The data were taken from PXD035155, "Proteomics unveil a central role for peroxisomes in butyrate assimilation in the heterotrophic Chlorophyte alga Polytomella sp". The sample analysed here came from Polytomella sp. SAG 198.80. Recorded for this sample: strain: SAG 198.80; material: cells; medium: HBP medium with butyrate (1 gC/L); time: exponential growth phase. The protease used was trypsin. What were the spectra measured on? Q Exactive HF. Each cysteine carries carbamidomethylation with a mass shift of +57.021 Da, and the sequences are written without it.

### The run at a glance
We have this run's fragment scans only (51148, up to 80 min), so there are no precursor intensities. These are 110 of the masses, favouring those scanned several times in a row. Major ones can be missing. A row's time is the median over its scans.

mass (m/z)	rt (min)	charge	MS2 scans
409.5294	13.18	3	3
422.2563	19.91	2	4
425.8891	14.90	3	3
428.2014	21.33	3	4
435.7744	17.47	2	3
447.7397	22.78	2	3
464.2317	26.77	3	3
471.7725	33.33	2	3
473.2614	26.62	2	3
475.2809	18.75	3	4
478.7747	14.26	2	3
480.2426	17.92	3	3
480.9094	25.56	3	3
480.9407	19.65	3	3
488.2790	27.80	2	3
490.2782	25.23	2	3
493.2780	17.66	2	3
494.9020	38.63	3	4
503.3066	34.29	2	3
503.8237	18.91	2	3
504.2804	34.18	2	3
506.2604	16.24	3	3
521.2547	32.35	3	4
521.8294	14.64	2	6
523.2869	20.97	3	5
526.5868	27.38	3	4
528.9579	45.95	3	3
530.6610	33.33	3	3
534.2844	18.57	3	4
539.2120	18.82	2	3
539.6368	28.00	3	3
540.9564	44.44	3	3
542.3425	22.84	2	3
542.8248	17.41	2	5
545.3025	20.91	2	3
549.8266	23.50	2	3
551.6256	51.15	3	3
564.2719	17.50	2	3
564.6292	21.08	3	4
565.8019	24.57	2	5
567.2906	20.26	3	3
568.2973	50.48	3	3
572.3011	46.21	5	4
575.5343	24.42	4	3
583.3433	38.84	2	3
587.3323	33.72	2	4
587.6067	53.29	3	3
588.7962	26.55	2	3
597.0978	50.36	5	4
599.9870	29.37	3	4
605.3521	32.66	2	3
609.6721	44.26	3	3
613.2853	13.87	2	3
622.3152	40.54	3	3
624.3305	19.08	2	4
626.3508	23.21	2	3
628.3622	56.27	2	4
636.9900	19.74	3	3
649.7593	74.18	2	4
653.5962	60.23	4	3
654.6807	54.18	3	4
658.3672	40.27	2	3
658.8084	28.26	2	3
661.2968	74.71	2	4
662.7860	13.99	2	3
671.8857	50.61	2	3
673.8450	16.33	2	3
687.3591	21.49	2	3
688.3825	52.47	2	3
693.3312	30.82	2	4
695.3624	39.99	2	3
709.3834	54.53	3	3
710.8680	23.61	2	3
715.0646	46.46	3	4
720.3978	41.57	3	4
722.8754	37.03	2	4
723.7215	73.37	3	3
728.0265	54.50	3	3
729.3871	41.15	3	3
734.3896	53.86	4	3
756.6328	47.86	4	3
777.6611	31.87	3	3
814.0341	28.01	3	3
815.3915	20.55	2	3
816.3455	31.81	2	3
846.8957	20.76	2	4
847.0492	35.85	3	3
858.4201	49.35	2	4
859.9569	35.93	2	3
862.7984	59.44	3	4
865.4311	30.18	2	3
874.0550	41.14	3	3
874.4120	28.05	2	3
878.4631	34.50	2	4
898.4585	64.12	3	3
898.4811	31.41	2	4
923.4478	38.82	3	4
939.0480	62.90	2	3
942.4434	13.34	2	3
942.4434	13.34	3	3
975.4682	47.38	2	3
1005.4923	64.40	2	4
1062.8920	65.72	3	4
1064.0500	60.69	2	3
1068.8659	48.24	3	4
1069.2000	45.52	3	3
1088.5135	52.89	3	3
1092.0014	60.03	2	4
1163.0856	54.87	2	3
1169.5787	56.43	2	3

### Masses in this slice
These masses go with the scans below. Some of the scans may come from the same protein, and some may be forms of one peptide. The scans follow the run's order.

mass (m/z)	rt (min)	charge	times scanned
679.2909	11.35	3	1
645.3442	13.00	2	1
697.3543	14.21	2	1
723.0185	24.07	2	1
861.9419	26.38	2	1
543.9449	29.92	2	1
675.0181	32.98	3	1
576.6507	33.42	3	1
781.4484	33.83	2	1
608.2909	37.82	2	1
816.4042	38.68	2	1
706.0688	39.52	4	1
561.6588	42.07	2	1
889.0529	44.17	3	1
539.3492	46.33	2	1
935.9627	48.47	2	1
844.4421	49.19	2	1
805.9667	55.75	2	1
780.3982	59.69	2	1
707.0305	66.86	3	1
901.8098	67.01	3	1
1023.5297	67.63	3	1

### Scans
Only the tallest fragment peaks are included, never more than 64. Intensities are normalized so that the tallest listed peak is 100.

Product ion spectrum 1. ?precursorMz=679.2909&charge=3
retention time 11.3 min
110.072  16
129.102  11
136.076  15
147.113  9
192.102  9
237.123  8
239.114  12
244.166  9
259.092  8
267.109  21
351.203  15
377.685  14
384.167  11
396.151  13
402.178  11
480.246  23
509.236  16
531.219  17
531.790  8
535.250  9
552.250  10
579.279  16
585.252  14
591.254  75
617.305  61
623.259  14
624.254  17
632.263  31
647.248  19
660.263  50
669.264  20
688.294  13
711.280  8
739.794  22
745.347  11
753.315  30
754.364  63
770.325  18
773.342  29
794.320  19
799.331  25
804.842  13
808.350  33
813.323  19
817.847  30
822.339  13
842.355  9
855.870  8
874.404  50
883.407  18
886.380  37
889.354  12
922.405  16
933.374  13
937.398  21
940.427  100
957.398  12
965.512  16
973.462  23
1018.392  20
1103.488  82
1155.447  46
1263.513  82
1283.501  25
Proposed peptide: YTHEEICYGEHHEGFK
Probability correct: 99%
Annotated peaks: 110.072 (imm(H)), 129.102 (y1-H2O), 136.076 (imm(Y)), 147.113 (y1), 237.123 (a2), 239.114 (int. TH), 259.092 (int. EE), 267.109 (int. HE), 351.203 (y3), 377.685 (y6²⁺), 384.167 (b3-H2O), 396.151 (int. HEE), 402.178 (b3), 480.246 (y4), 509.236 (int. HEEI), 531.219 (b4), 552.250 (y9²⁺), 591.254 (y14³⁺), 617.305 (y5), 623.259 (y10-H2O²⁺), 632.263 (y10²⁺), 660.263 (b5), 745.347 (a6), 754.364 (y6), 773.342 (b6), 817.847 (y13²⁺), 883.407 (y7), 886.380 (y14²⁺), 933.374 (b7), 940.427 (y8), 1103.488 (y9), 1263.513 (y10)

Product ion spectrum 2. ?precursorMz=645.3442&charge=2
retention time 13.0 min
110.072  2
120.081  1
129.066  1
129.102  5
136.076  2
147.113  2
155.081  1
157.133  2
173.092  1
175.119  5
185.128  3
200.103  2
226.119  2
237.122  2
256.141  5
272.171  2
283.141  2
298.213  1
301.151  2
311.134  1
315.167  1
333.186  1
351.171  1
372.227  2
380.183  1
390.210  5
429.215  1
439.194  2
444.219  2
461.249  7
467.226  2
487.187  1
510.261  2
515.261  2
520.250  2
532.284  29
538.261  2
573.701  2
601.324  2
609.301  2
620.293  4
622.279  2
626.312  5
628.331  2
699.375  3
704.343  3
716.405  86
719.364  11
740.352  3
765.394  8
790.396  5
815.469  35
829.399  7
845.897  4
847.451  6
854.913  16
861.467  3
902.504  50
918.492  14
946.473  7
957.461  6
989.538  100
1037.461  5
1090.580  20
Proposed peptide: GAATSSVAIAAGSAR
Probability correct: 99%
Annotated peaks: 129.066 (b2), 155.081 (int. AT-H2O), 157.133 (int. AI-CO), 173.092 (int. AT), 175.119 (y1), 185.128 (int. AI), 200.103 (b3), 283.141 (b4-H2O), 301.151 (b4), 333.186 (y3), 390.210 (y4), 444.219 (y5-NH3), 461.249 (y5), 515.261 (y6-NH3), 532.284 (y6), 699.375 (y8-NH3), 716.405 (y8), 815.469 (y9), 902.504 (y10), 989.538 (y11), 1090.580 (y12)

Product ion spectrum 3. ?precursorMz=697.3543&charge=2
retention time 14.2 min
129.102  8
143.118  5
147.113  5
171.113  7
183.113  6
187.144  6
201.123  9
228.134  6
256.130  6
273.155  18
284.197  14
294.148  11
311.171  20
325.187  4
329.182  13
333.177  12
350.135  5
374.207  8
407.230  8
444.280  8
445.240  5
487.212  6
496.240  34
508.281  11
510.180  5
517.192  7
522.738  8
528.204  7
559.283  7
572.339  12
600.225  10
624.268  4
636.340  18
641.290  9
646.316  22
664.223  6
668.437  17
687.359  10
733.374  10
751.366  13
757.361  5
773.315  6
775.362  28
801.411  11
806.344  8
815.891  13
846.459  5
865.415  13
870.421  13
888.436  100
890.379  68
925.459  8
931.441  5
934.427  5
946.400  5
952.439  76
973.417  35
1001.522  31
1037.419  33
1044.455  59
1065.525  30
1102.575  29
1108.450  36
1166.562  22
Proposed peptide: GAVTISNDGATIM[Oxidation]K
Probability correct: 99%
Annotated peaks: 129.102 (y1-H2O), 147.113 (y1), 228.134 (b3), 294.148 (y2), 311.171 (b4-H2O), 329.182 (b4), 407.230 (y3), 444.280 (y4-CH4SO), 508.281 (y4), 572.339 (y6-CH4SO), 636.340 (y6), 751.366 (y7), 801.411 (y8-CH4SO), 865.415 (y8), 934.427 (y9-H2O), 952.439 (y9), 1001.522 (y10-CH4SO), 1065.525 (y10), 1102.575 (y11-CH4SO), 1166.562 (y11)

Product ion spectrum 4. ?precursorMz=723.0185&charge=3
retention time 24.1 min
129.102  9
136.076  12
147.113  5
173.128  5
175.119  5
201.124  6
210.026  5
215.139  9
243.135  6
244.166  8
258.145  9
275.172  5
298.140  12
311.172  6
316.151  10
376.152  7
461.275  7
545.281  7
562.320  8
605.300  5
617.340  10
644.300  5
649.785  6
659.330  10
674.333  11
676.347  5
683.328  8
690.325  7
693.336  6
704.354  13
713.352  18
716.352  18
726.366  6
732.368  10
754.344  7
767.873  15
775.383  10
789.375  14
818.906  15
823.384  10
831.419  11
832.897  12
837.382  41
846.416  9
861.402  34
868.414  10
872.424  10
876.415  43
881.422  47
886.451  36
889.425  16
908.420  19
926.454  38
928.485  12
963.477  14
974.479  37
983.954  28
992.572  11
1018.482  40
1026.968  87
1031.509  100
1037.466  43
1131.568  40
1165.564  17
Proposed peptide: ELYPDLAAEKEAYEQNQR
Probability correct: 99%
Annotated peaks: 136.076 (imm(Y)), 175.119 (y1), 215.139 (a2), 243.135 (b2), 376.152 (int. YPD), 545.281 (y4), 674.333 (y5), 683.328 (y11²⁺), 713.352 (b6-H2O), 775.383 (y13²⁺), 832.897 (y14²⁺), 837.382 (y6), 872.424 (y15-H2O²⁺), 881.422 (y15²⁺), 908.420 (y7), 1037.466 (y8), 1165.564 (y9)

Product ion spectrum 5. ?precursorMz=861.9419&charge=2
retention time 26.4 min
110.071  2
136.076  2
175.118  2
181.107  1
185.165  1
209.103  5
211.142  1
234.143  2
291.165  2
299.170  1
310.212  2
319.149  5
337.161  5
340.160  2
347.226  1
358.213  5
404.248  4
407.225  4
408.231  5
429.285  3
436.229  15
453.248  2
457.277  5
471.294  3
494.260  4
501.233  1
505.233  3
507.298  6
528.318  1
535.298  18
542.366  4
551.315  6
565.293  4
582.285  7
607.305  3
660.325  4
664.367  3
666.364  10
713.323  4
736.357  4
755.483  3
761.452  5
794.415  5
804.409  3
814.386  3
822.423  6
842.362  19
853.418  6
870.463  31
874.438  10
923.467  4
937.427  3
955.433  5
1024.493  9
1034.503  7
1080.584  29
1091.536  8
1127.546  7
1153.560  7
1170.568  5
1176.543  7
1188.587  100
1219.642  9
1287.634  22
Proposed peptide: HAQVVPGGGAIEMELSK
Probability correct: 99%
Annotated peaks: 110.071 (imm(H)), 181.107 (a2), 209.103 (b2), 234.143 (y2), 299.170 (int. AQV), 319.149 (b3-H2O), 337.161 (b3), 340.160 (int. PGGGA), 347.226 (y3), 408.231 (a4), 436.229 (b4), 507.298 (a5), 535.298 (b5), 607.305 (y5), 736.357 (y6), 853.418 (parent-NH3²⁺), 874.438 (b10), 1034.503 (y10), 1091.536 (y11), 1170.568 (y12-H2O), 1188.587 (y12)

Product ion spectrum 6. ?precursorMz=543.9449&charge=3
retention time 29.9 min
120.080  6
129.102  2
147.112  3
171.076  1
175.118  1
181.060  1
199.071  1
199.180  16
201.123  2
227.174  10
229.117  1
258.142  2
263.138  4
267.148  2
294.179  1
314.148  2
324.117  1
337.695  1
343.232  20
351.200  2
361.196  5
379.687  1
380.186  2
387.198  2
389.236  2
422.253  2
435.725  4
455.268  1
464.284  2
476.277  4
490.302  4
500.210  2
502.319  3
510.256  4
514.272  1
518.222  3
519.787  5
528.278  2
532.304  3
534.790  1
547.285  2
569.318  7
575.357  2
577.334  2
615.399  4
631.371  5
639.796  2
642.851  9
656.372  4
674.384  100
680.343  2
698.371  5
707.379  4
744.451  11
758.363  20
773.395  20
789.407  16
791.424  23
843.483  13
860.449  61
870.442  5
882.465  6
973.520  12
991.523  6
Proposed peptide: ESEFVRPGYTLGFK
Probability correct: 90%
Annotated peaks: 120.080 (imm(F)), 129.102 (y1-H2O), 147.112 (y1), 199.071 (b2-H2O), 294.179 (y2), 351.200 (y3), 464.284 (y4), 519.787 (y9²⁺), 569.318 (y10²⁺), 642.851 (y11²⁺), 698.371 (y12-H2O²⁺), 707.379 (y12²⁺), 882.465 (y8)

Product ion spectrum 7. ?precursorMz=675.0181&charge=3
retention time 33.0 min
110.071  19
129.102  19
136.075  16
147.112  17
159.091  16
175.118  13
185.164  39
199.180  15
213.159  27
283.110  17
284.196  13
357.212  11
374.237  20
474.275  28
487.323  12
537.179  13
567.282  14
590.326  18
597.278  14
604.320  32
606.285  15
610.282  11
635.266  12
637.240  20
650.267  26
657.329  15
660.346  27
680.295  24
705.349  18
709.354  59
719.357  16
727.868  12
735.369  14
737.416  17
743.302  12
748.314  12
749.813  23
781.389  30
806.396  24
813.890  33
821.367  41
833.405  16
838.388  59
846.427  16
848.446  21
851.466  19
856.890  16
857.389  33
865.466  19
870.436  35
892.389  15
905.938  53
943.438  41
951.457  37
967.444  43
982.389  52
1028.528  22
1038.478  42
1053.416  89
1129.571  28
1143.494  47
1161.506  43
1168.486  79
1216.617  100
Proposed peptide: IVAIGDTHSTYQSYLNLK
Probability correct: 99%
Annotated peaks: 110.071 (imm(H)), 129.102 (y1-H2O), 136.075 (imm(Y)), 147.112 (y1), 185.164 (a2), 213.159 (b2), 284.196 (b3), 357.212 (y3-NH3), 374.237 (y3), 487.323 (y4), 719.357 (y12-NH3²⁺), 727.868 (y12²⁺), 737.416 (y6), 813.890 (y14²⁺), 848.446 (y7-NH3), 865.466 (y7), 870.436 (y15²⁺), 905.938 (y16²⁺), 1028.528 (y8), 1129.571 (y9), 1216.617 (y10)

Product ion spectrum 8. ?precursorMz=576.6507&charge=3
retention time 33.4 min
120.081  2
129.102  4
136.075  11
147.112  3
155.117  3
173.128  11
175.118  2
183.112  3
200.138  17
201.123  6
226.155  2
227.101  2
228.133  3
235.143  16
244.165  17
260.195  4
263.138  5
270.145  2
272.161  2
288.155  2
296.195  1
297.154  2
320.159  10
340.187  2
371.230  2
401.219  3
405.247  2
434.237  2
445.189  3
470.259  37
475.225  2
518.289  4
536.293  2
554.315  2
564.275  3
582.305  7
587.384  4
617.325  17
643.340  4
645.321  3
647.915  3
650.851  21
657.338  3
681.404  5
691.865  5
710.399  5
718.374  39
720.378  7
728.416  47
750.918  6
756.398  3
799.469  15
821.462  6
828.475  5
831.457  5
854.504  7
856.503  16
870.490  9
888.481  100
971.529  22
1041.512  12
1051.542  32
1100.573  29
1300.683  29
Proposed peptide: NISISLEDKPLEEIK
Probability correct: 99%
Annotated peaks: 129.102 (y1-H2O), 147.112 (y1), 200.138 (a2), 228.133 (b2), 260.195 (y2), 270.145 (int. SIS-H2O), 288.155 (int. SIS), 297.154 (b3-H2O), 340.187 (int. PLE), 371.230 (y3-H2O), 445.189 (int. SLED), 518.289 (y4), 650.851 (y11²⁺), 710.399 (y6-H2O), 728.416 (y6), 750.918 (y13²⁺), 856.503 (y7), 971.529 (y8), 1100.573 (y9), 1300.683 (y11)
Probably mixed in: VYGITFPEPK [z=2] - 244.165 (y2), 263.138 (b2), 320.159 (b3), 470.259 (y4), 617.325 (y5), 718.374 (y6), 831.457 (y7), 888.481 (y8), 1051.542 (y9)

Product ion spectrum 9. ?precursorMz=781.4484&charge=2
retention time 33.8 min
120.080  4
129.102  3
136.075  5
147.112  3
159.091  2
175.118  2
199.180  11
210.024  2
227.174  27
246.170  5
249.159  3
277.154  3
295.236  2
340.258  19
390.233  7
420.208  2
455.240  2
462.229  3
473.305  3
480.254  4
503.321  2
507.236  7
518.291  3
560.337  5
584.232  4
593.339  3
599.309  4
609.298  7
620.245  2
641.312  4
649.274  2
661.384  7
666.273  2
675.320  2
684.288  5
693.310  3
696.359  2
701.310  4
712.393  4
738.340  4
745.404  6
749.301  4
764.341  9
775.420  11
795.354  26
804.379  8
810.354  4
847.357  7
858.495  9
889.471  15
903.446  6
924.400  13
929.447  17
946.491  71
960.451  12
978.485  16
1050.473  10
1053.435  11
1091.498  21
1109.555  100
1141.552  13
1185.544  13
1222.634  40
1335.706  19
Proposed peptide: ILLLYGNNTSQVVK
Probability correct: 99%
Annotated peaks: 129.102 (y1-H2O), 136.075 (imm(Y)), 147.112 (y1), 199.180 (a2), 227.174 (b2), 249.159 (int. LY-CO), 277.154 (int. LY), 340.258 (b3), 390.233 (int. LLY), 473.305 (y4), 503.321 (int. LLLY), 560.337 (y5), 661.384 (y6), 775.420 (y7), 889.471 (y8), 946.491 (y9), 1109.555 (y10), 1222.634 (y11)

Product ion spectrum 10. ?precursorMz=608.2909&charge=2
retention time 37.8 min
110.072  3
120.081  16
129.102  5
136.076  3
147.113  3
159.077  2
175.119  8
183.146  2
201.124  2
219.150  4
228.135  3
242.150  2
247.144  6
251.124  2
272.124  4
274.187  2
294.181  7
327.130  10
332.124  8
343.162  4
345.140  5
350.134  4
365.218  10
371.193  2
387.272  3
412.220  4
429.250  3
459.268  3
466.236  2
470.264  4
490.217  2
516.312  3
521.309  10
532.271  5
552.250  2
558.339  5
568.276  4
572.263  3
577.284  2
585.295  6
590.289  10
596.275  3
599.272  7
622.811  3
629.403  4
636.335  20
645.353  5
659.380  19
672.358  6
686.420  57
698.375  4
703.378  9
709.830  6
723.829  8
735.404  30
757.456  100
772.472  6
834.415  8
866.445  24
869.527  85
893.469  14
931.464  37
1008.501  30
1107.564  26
Proposed peptide: DSFMVDGVAFK
Probability correct: 99%
Annotated peaks: 120.081 (imm(F)), 129.102 (y1-H2O), 147.113 (y1), 294.181 (y2), 332.124 (b3-H2O), 350.134 (b3), 365.218 (y3), 521.309 (y5), 636.335 (y6), 735.404 (y7), 866.445 (y8)
Probably mixed in: VFVPLTVGGGIR [z=2] - 175.119 (y1), 247.144 (b2), 459.268 (y5), 558.339 (y6), 659.380 (y7), 772.472 (y8), 869.527 (y9)

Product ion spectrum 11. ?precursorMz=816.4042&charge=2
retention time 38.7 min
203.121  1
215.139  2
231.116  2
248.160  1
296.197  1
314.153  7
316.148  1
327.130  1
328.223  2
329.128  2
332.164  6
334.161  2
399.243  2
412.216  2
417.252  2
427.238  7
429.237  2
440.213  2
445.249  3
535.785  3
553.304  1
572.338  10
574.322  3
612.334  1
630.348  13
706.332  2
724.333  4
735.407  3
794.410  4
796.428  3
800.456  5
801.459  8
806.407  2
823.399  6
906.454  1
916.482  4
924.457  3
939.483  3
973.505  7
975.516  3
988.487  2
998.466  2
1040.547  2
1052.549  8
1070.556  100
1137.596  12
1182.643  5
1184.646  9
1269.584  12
Proposed peptide: VSCFPTGFYPGLSAK with an M+1 precursor
Probability correct: 80%
Annotated peaks: 329.128 (b3-H2O), 572.338 (y6), 735.407 (y7), 939.483 (y9), 1040.547 (y10), 1137.596 (y11)

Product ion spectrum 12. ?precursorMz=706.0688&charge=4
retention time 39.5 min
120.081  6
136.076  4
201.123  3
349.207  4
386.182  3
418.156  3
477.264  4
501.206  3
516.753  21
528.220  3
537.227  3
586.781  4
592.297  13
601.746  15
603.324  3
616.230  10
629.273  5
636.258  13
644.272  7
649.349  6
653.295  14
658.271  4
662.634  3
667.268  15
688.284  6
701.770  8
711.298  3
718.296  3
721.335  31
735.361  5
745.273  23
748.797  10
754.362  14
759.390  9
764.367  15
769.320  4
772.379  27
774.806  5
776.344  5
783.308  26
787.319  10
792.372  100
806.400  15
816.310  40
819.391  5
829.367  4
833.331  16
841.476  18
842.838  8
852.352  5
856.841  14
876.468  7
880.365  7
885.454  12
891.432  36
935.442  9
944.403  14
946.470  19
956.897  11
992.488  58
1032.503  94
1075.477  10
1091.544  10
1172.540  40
Proposed peptide: RNDDDEAKEEMYSFVTVAEDQTTK
Probability correct: 99%
Annotated peaks: 120.081 (imm(F)), 136.076 (imm(Y)), 201.123 (int. VT), 349.207 (y3), 386.182 (b3), 477.264 (y4), 501.206 (b4), 528.220 (b9-H2O²⁺), 537.227 (b9²⁺), 592.297 (y5), 601.746 (b10²⁺), 616.230 (b5), 644.272 (b16³⁺), 667.268 (b11²⁺), 721.335 (y6), 745.273 (b6), 748.797 (b12²⁺), 783.308 (b13-H2O²⁺), 792.372 (y7), 816.310 (b7), 856.841 (b14-H2O²⁺), 891.432 (y8), 944.403 (b8), 956.897 (b16-H2O²⁺), 992.488 (y9)

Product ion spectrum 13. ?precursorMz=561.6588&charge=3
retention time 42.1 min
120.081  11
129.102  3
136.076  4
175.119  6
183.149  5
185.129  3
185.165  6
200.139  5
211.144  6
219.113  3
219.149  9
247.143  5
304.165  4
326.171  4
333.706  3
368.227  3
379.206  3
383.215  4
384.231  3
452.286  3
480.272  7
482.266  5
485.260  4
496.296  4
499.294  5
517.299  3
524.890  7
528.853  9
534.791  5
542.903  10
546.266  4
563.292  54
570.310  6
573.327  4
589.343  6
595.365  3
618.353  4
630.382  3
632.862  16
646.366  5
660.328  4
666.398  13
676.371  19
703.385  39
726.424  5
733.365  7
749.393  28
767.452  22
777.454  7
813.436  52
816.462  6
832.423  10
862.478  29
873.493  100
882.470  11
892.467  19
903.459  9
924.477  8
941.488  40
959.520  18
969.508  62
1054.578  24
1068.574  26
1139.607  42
Proposed peptide: IVFAIAVSDTHLQLR
Probability correct: 99%
Annotated peaks: 120.081 (imm(F)), 175.119 (y1), 185.165 (a2), 333.706 (y5²⁺), 379.206 (int. HLQ), 384.231 (y6²⁺), 485.260 (y8²⁺), 534.791 (y9²⁺), 570.310 (y10²⁺), 618.353 (y11-NH3²⁺), 666.398 (y5), 767.452 (y6), 882.470 (y7), 969.508 (y8), 1068.574 (y9), 1139.607 (y10)

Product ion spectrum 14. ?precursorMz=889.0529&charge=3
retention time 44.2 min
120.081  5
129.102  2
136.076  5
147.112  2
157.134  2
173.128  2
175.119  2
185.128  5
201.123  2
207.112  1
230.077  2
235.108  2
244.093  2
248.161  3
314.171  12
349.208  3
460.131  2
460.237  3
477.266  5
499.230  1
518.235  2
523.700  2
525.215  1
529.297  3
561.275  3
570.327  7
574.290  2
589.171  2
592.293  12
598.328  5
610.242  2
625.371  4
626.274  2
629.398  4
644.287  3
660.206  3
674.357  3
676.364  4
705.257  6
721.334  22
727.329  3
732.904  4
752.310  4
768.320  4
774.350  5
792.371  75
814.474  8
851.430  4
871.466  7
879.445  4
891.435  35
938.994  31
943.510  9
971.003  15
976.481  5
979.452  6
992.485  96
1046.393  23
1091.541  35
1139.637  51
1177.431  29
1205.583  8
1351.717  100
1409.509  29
Relative to scan 12, this peptide measures about 156.11 Da lighter. Shared peaks include that scan's y3, y4, y5, y6, y7, y8 and y9. Shifted by that mass, divided by the ion's charge: scan 12's b3 to 230.077 (b2 here), b5 to 460.131 (b4 here), b6 to 589.171 (b5 here), b7 to 660.206 (b6 here), b10²⁺ to 523.700 (b9²⁺ here).
Proposed peptide: NDDDEAKEEMYSFVTVAEDQTTK
Probability correct: 99%
Annotated peaks: 120.081 (imm(F)), 129.102 (y1-H2O), 136.076 (imm(Y)), 147.112 (y1), 173.128 (int. VT-CO), 201.123 (int. VT), 207.112 (int. SF-CO), 230.077 (b2), 235.108 (int. SF), 244.093 (int. DQ), 248.161 (y2), 349.208 (y3), 460.131 (b4), 460.237 (y4-NH3), 477.266 (y4), 523.700 (b9²⁺), 589.171 (b5), 592.293 (y5), 660.206 (b6), 705.257 (b12-H2O²⁺), 721.334 (y6), 774.350 (y20³⁺), 792.371 (y7), 891.435 (y8), 992.485 (y9), 1046.393 (b9), 1177.431 (b10), 1409.509 (b12-H2O)
Probably mixed in: AIELPDPVENAGAQLIK [z=2] - 185.128 (b2), 314.171 (b3), 629.398 (y6), 814.474 (y8), 1139.637 (y11), 1351.717 (y13)

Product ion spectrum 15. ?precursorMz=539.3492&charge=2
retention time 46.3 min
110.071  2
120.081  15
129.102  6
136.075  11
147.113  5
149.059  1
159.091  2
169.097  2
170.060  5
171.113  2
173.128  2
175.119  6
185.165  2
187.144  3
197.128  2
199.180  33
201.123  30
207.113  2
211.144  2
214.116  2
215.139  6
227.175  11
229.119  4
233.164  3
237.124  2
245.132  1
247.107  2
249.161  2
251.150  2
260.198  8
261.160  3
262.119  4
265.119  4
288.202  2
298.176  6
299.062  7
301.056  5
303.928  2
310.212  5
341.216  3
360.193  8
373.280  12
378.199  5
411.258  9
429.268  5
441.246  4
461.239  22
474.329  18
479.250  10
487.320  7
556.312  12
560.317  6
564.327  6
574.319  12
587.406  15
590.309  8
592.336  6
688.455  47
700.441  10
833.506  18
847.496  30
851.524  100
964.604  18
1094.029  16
Proposed peptide: LLYTLTLLK
Probability correct: 99%
Annotated peaks: 129.102 (y1-H2O), 136.075 (imm(Y)), 147.113 (y1), 187.144 (int. TL-CO), 197.128 (int. TL-H2O), 199.180 (a2), 215.139 (int. TL), 227.175 (b2), 237.124 (int. YT-CO), 247.107 (int. YT-H2O), 260.198 (y2), 265.119 (int. YT), 360.193 (int. LYT-H2O), 373.280 (y3), 378.199 (int. LYT), 429.268 (int. TLTL), 474.329 (y4), 479.250 (int. YTLT), 587.406 (y5), 688.455 (y6), 833.506 (y7-H2O), 851.524 (y7), 964.604 (y8)

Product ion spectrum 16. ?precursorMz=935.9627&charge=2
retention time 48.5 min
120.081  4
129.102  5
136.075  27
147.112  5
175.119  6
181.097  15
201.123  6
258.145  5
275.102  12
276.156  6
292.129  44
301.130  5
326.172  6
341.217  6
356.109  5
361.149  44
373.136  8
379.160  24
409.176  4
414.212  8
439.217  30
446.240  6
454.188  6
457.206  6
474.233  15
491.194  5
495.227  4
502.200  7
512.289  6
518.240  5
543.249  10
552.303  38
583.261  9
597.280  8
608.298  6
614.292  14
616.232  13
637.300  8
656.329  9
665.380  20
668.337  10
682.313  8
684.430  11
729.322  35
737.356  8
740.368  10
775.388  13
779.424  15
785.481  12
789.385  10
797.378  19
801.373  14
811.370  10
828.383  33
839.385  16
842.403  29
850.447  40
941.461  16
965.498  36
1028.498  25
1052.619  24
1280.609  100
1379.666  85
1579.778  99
Proposed peptide: YQSIVDAEWNIIYEK
Probability correct: 99%
Annotated peaks: 129.102 (y1-H2O), 136.075 (imm(Y)), 147.112 (y1), 201.123 (int. SI), 258.145 (y2-H2O), 275.102 (b2-NH3), 276.156 (y2), 292.129 (b2), 301.130 (int. WN), 341.217 (int. NII), 361.149 (b3-H2O), 379.160 (b3), 414.212 (int. WNI), 439.217 (y3), 474.233 (b4-H2O), 552.303 (y4), 665.380 (y5), 779.424 (y6), 965.498 (y7), 1280.609 (y10), 1379.666 (y11), 1579.778 (y13)

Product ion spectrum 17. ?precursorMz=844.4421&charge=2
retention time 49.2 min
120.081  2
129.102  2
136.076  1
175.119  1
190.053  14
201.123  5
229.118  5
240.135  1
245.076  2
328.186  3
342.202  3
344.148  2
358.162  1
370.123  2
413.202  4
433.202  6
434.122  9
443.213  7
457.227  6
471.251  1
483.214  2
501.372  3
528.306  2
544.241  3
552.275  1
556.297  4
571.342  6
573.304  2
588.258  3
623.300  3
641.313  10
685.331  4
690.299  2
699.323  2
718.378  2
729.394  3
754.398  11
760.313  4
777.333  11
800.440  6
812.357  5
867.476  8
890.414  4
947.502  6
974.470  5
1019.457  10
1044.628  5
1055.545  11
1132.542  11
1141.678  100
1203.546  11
Proposed peptide: [Acetyl]-M[Oxidation]EDLPSLDLDLLKK
Probability correct: 90%
Annotated peaks: 129.102 (y1-H2O), 190.053 (b1), 201.123 (int. SL), 229.118 (int. DL), 245.076 (int. ED), 342.202 (int. LDL), 358.162 (int. EDL), 370.123 (b3-CH4SO), 413.202 (int. DLPS), 434.122 (b3), 457.227 (int. LDLD), 501.372 (y4), 571.342 (y10²⁺), 641.313 (int. PSLDLD), 1044.628 (y9), 1141.678 (y10)

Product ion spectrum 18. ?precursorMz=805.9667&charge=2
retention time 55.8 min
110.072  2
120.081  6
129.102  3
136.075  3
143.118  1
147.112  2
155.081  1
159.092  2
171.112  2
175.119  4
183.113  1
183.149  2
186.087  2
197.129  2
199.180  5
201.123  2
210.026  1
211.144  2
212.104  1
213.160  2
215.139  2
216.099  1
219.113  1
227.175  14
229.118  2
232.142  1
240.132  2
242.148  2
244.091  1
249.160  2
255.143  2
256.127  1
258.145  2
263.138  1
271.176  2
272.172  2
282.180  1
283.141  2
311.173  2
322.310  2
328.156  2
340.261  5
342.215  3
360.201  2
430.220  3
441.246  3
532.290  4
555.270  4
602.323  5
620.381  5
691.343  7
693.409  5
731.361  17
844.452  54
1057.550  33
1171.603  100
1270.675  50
Proposed peptide: ILLVNNVLEEIQGR with an M+1 precursor
Probability correct: 99%
Annotated peaks: 175.119 (y1), 186.087 (int. QG), 199.180 (a2), 213.160 (int. LV), 227.175 (b2), 232.142 (y2), 242.148 (int. IQ), 340.261 (b3), 360.201 (y3), 441.246 (int. LVNN), 602.323 (y5), 731.361 (y6), 844.452 (y7), 1057.550 (y9), 1171.603 (y10), 1270.675 (y11)

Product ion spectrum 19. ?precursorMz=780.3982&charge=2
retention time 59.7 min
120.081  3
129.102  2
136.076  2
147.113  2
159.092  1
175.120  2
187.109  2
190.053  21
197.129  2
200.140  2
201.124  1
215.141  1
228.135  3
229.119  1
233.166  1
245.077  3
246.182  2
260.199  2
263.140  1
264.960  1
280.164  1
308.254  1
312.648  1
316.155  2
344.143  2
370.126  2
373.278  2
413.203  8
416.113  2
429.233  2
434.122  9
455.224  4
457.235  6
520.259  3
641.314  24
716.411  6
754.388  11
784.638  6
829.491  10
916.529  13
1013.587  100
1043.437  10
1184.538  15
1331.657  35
Against scan 17, this peptide measures about 128.09 Da lighter. The peaks in common include that scan's b1 and b3. Moved by the same mass: scan 17's y4 to 373.278 (y3 here), y9 to 916.529 (y8 here), y10 to 1013.587 (y9 here).
Proposed peptide: [Acetyl]-M[Oxidation]EDLPSLDLDLLK
Probability correct: 99%
Annotated peaks: 129.102 (y1-H2O), 147.113 (y1), 190.053 (b1), 201.124 (int. SL), 229.119 (int. DL), 245.077 (int. ED), 260.199 (y2), 344.143 (int. DLD), 370.126 (b3-CH4SO), 373.278 (y3), 413.203 (int. DLPS), 416.113 (b3-H2O), 429.233 (int. SLDL), 434.122 (b3), 641.314 (int. PSLDLD), 716.411 (y6), 829.491 (y7), 916.529 (y8), 1013.587 (y9)

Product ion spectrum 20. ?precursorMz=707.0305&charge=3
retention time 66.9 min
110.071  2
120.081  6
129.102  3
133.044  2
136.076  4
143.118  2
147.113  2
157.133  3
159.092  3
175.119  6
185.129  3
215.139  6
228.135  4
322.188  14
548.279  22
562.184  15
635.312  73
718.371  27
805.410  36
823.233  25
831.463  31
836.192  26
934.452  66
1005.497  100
Proposed peptide: ELCTILEAALAEVASPEFR
Probability correct: 90%
Annotated peaks: 120.081 (imm(F)), 133.044 (imm(C(cam))), 157.133 (int. AL-CO), 175.119 (y1), 185.129 (int. AL), 215.139 (a2), 322.188 (y2), 548.279 (y4), 635.312 (y5), 805.410 (y7), 934.452 (y8), 1005.497 (y9)

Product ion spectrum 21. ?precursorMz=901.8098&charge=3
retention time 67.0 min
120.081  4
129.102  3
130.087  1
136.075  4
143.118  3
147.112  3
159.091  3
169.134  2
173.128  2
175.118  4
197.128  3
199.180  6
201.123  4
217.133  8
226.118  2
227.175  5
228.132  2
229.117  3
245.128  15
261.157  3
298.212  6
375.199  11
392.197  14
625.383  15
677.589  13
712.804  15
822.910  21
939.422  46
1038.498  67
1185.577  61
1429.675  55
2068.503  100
Proposed peptide: IIATATYTVGLGLPFFVAW[Dioxidation]FQNNK
Probability correct: 35%
Annotated peaks: 120.081 (imm(F)), 129.102 (y1-H2O), 130.087 (y1-NH3), 136.075 (imm(Y)), 147.112 (y1), 159.091 (imm(W)), 173.128 (int. TV-CO), 199.180 (a2), 201.123 (int. TV), 217.133 (int. PF-CO), 227.175 (b2), 228.132 (int. GLG), 245.128 (int. PF), 261.157 (y2), 298.212 (b3), 375.199 (y3), 392.197 (int. PFF), 939.422 (y7), 1038.498 (y8), 1185.577 (y9), 1429.675 (y11)

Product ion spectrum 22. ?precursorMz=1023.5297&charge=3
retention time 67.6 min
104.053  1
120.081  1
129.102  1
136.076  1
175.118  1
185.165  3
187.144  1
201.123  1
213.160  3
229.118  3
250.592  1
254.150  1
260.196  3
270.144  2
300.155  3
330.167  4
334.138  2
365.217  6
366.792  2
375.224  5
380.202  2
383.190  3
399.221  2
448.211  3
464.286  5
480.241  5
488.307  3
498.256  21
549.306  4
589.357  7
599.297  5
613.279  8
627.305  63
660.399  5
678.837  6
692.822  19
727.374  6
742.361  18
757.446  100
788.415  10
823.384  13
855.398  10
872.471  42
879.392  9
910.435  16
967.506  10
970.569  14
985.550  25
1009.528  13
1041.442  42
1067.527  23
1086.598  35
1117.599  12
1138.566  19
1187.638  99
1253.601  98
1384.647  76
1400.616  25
Proposed peptide: LVSSEKEFFADMVVEAVTTLDPATLDLK
Probability correct: 99%
Annotated peaks: 104.053 (imm(M)), 120.081 (imm(F)), 129.102 (y1-H2O), 185.165 (a2), 201.123 (int. VT), 213.160 (b2), 229.118 (int. VE), 260.196 (y2), 270.144 (int. PAT), 300.155 (int. VEA), 330.167 (int. TLD), 334.138 (int. FAD), 375.224 (y3), 399.221 (int. VVEA), 488.307 (y4), 498.256 (b5-H2O), 589.357 (y5), 627.305 (b11²⁺), 660.399 (y6), 692.822 (b12²⁺), 742.361 (b13²⁺), 757.446 (y7), 872.471 (y8), 985.550 (y9), 1067.527 (b9), 1086.598 (y10), 1138.566 (b10), 1187.638 (y11), 1253.601 (b11), 1384.647 (b12)

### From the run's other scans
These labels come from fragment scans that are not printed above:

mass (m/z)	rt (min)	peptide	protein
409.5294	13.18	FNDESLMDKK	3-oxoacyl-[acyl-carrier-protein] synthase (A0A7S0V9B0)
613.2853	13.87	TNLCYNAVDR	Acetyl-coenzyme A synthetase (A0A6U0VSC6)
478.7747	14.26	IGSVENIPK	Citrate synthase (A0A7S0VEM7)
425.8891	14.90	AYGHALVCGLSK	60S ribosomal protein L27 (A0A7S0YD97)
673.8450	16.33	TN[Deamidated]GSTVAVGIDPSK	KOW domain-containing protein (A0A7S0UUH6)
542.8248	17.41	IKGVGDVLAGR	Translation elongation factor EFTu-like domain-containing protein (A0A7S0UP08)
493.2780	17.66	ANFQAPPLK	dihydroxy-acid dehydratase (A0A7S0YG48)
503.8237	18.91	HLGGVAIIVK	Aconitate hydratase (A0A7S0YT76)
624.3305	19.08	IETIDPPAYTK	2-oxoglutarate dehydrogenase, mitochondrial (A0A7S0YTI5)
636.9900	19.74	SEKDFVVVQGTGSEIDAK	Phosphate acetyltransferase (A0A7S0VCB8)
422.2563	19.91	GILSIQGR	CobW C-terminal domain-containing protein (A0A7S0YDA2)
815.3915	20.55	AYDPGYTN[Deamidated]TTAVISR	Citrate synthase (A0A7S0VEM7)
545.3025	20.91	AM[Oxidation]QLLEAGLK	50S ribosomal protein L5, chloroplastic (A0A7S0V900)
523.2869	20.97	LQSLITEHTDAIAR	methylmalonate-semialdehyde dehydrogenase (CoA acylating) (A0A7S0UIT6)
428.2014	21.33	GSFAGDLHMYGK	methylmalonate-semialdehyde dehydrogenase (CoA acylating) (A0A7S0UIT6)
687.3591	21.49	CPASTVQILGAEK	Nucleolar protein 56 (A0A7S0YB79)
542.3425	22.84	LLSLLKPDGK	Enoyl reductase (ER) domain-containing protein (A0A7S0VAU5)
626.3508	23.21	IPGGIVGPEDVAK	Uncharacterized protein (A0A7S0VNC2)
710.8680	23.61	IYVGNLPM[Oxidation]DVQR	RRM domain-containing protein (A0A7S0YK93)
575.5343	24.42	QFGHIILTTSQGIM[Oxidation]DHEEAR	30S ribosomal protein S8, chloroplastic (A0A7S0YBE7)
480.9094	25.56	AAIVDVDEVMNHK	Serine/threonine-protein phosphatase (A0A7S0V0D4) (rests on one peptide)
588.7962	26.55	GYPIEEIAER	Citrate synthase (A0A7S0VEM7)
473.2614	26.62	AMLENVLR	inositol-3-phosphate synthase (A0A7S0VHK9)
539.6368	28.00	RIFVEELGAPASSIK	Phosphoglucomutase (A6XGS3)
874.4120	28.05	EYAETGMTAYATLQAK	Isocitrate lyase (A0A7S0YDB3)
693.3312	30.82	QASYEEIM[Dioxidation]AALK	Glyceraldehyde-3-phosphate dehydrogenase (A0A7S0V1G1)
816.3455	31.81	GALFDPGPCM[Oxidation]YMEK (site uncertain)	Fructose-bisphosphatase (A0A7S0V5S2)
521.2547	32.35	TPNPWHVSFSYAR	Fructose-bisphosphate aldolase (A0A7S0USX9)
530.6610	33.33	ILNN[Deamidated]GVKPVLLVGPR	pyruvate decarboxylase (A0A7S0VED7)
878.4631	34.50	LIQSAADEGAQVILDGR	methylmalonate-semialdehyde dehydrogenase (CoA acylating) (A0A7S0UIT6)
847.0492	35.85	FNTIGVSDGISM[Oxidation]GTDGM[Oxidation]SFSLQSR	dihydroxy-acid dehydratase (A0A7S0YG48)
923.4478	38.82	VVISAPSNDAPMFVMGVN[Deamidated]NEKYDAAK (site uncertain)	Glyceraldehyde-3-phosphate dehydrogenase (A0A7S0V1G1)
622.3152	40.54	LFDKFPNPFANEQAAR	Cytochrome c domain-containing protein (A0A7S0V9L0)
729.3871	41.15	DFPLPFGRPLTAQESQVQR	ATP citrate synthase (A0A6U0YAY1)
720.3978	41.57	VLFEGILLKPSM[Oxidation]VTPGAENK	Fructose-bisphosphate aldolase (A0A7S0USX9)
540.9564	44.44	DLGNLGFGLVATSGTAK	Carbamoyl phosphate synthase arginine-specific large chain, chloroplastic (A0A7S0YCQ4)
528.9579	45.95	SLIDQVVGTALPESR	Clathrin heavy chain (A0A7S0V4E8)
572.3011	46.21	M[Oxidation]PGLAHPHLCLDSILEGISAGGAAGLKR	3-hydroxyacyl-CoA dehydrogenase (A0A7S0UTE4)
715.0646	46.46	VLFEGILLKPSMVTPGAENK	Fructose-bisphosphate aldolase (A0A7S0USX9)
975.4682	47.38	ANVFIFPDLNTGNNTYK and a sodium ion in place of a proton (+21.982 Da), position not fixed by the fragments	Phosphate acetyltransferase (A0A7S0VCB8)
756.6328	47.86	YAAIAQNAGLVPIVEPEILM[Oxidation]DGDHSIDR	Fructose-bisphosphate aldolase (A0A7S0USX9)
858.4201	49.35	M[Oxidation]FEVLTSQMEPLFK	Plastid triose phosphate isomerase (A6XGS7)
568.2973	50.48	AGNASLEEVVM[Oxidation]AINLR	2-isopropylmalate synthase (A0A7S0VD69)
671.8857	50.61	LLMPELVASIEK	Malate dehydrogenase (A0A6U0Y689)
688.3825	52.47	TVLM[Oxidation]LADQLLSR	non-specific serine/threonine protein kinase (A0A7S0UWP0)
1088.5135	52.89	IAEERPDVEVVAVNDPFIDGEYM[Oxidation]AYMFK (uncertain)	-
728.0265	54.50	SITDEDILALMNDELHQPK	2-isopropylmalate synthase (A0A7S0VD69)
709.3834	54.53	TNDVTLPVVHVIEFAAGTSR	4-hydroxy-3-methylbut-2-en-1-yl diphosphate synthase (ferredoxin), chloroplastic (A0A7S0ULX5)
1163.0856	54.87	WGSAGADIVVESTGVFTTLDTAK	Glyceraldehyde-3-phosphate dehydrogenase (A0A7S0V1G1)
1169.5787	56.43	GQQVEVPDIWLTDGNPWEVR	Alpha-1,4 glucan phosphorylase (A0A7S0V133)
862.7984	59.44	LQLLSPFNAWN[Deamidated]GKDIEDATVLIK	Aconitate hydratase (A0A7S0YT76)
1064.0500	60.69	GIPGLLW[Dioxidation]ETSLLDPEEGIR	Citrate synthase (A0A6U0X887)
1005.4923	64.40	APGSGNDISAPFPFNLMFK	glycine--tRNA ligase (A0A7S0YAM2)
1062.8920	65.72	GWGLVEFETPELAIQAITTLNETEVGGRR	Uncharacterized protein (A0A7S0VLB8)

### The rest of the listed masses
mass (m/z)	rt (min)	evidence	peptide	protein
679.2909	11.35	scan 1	YTHEEICYGEHHEGFK	Uncharacterized protein (A0A7S0YB30)
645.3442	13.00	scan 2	GAATSSVAIAAGSAR	Pumilio domain-containing protein NOP9 (A0A7S0UYJ8)
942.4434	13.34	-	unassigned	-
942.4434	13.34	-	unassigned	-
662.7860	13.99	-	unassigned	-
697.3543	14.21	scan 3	GAVTISNDGATIM[Oxidation]K	T-complex protein 1 subunit eta (A0A7S0UPR3)
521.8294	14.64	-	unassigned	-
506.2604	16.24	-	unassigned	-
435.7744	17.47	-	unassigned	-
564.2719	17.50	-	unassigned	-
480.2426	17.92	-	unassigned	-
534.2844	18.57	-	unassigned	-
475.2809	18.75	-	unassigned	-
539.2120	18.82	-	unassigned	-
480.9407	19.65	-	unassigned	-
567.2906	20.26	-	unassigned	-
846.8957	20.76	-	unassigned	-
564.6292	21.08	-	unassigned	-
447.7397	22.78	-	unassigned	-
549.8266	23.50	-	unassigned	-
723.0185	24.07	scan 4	ELYPDLAAEKEAYEQNQR	NFACT RNA-binding domain-containing protein (A0A7S0UUN2)
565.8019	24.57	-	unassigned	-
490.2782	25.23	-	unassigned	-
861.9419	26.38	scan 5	HAQVVPGGGAIEMELSK	T-complex protein 1 subunit eta (A0A7S0UPR3)
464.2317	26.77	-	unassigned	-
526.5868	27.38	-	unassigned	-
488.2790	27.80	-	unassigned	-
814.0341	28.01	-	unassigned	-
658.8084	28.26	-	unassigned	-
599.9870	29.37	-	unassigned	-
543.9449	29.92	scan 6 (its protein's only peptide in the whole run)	ESEFVRPGYTLGFK	Transmembrane 9 superfamily member (A0A7S0YS88) (rests on one peptide)
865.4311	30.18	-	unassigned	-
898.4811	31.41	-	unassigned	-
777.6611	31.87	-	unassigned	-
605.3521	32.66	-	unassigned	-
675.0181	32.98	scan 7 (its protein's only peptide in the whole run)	IVAIGDTHSTYQSYLNLK	Calcineurin-like phosphoesterase domain-containing protein (A0A7S0YK49) (rests on one peptide)
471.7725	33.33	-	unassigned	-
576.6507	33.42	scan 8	NISISLEDKPLEEIK	T-complex protein 1 subunit eta (A0A7S0UPR3)
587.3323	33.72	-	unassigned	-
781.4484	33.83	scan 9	ILLLYGNNTSQVVK	Ribosome production factor 2 homolog (A0A7S0V4Q9)
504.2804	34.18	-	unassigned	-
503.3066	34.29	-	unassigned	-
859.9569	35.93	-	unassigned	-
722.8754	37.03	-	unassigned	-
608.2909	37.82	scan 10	DSFMVDGVAFK	T-complex protein 1 subunit eta (A0A7S0UPR3)
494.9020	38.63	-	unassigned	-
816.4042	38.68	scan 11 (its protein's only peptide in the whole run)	VSCFPTGFYPGLSAK with an M+1 precursor (uncertain)	Transmembrane 9 superfamily member (A0A7S0YS88), if the peptide is right (rests on one peptide)
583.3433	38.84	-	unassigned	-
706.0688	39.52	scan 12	RNDDDEAKEEMYSFVTVAEDQTTK	60S ribosomal protein L31 (A0A7S0Y7K8)
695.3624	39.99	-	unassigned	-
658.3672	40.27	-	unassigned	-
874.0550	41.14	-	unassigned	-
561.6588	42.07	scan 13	IVFAIAVSDTHLQLR	Ribosome production factor 2 homolog (A0A7S0V4Q9)
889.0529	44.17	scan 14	NDDDEAKEEMYSFVTVAEDQTTK	60S ribosomal protein L31 (A0A7S0Y7K8)
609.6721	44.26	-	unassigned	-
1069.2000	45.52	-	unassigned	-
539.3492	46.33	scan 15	LLYTLTLLK	RNA helicase (A0A7S0VAG7)
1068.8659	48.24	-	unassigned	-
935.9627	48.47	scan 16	YQSIVDAEWNIIYEK	T-complex protein 1 subunit eta (A0A7S0UPR3)
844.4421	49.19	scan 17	[Acetyl]-M[Oxidation]EDLPSLDLDLLKK	Eukaryotic translation initiation factor 2 subunit beta (A0A7S0V415)
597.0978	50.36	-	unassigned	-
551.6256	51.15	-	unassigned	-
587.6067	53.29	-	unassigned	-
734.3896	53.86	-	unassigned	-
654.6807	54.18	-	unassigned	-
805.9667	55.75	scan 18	ILLVNNVLEEIQGR with an M+1 precursor	Pumilio domain-containing protein NOP9 (A0A7S0UYJ8)
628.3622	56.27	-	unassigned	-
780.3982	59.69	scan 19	[Acetyl]-M[Oxidation]EDLPSLDLDLLK	Eukaryotic translation initiation factor 2 subunit beta (A0A7S0V415)
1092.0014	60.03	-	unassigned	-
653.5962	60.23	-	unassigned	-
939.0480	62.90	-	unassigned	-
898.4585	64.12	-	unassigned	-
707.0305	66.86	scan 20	ELCTILEAALAEVASPEFR	Pumilio domain-containing protein NOP9 (A0A7S0UYJ8)
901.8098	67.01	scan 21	IIATATYTVGLGLPFFVAW[Dioxidation]FQNNK (only a guess)	Uncharacterized protein (A0A7S0YB30), if the peptide is right
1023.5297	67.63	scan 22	LVSSEKEFFADMVVEAVTTLDPATLDLK	T-complex protein 1 subunit eta (A0A7S0UPR3)
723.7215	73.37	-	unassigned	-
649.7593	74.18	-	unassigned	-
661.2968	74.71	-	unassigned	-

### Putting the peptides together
- Scans 2, 18 and 20: 3 peptides of Pumilio domain-containing protein NOP9 (PPAR00522_LOCUS7727, A0A7S0UYJ8, Polytomella parva). These scans cover residues 53-66, 200-214 and 421-439 of its 605 residues.
- Scans 3, 5, 8, 10, 16 and 22: 6 peptides of T-complex protein 1 subunit eta (PPAR00522_LOCUS4952, A0A7S0UPR3, Polytomella parva). These scans cover residues 59-72, 143-157, 172-199, 213-223, 269-283 and 408-424 of its 567 residues.
- Scans 9 and 13: 2 peptides of Ribosome production factor 2 homolog (PPAR00522_LOCUS14616, A0A7S0V4Q9, Polytomella parva). These scans cover residues 52-65 and 207-221 of its 336 residues.
- Scans 12 and 14: 2 peptides of 60S ribosomal protein L31 (PPAR00522_LOCUS1009, A0A7S0Y7K8, Polytomella parva). These scans cover residues 101-124 of its 134 residues.
- Scans 17 and 19: 2 peptides of Eukaryotic translation initiation factor 2 subunit beta (PPAR00522_LOCUS9872, A0A7S0V415, Polytomella parva). These scans cover residues 1-14 of its 217 residues.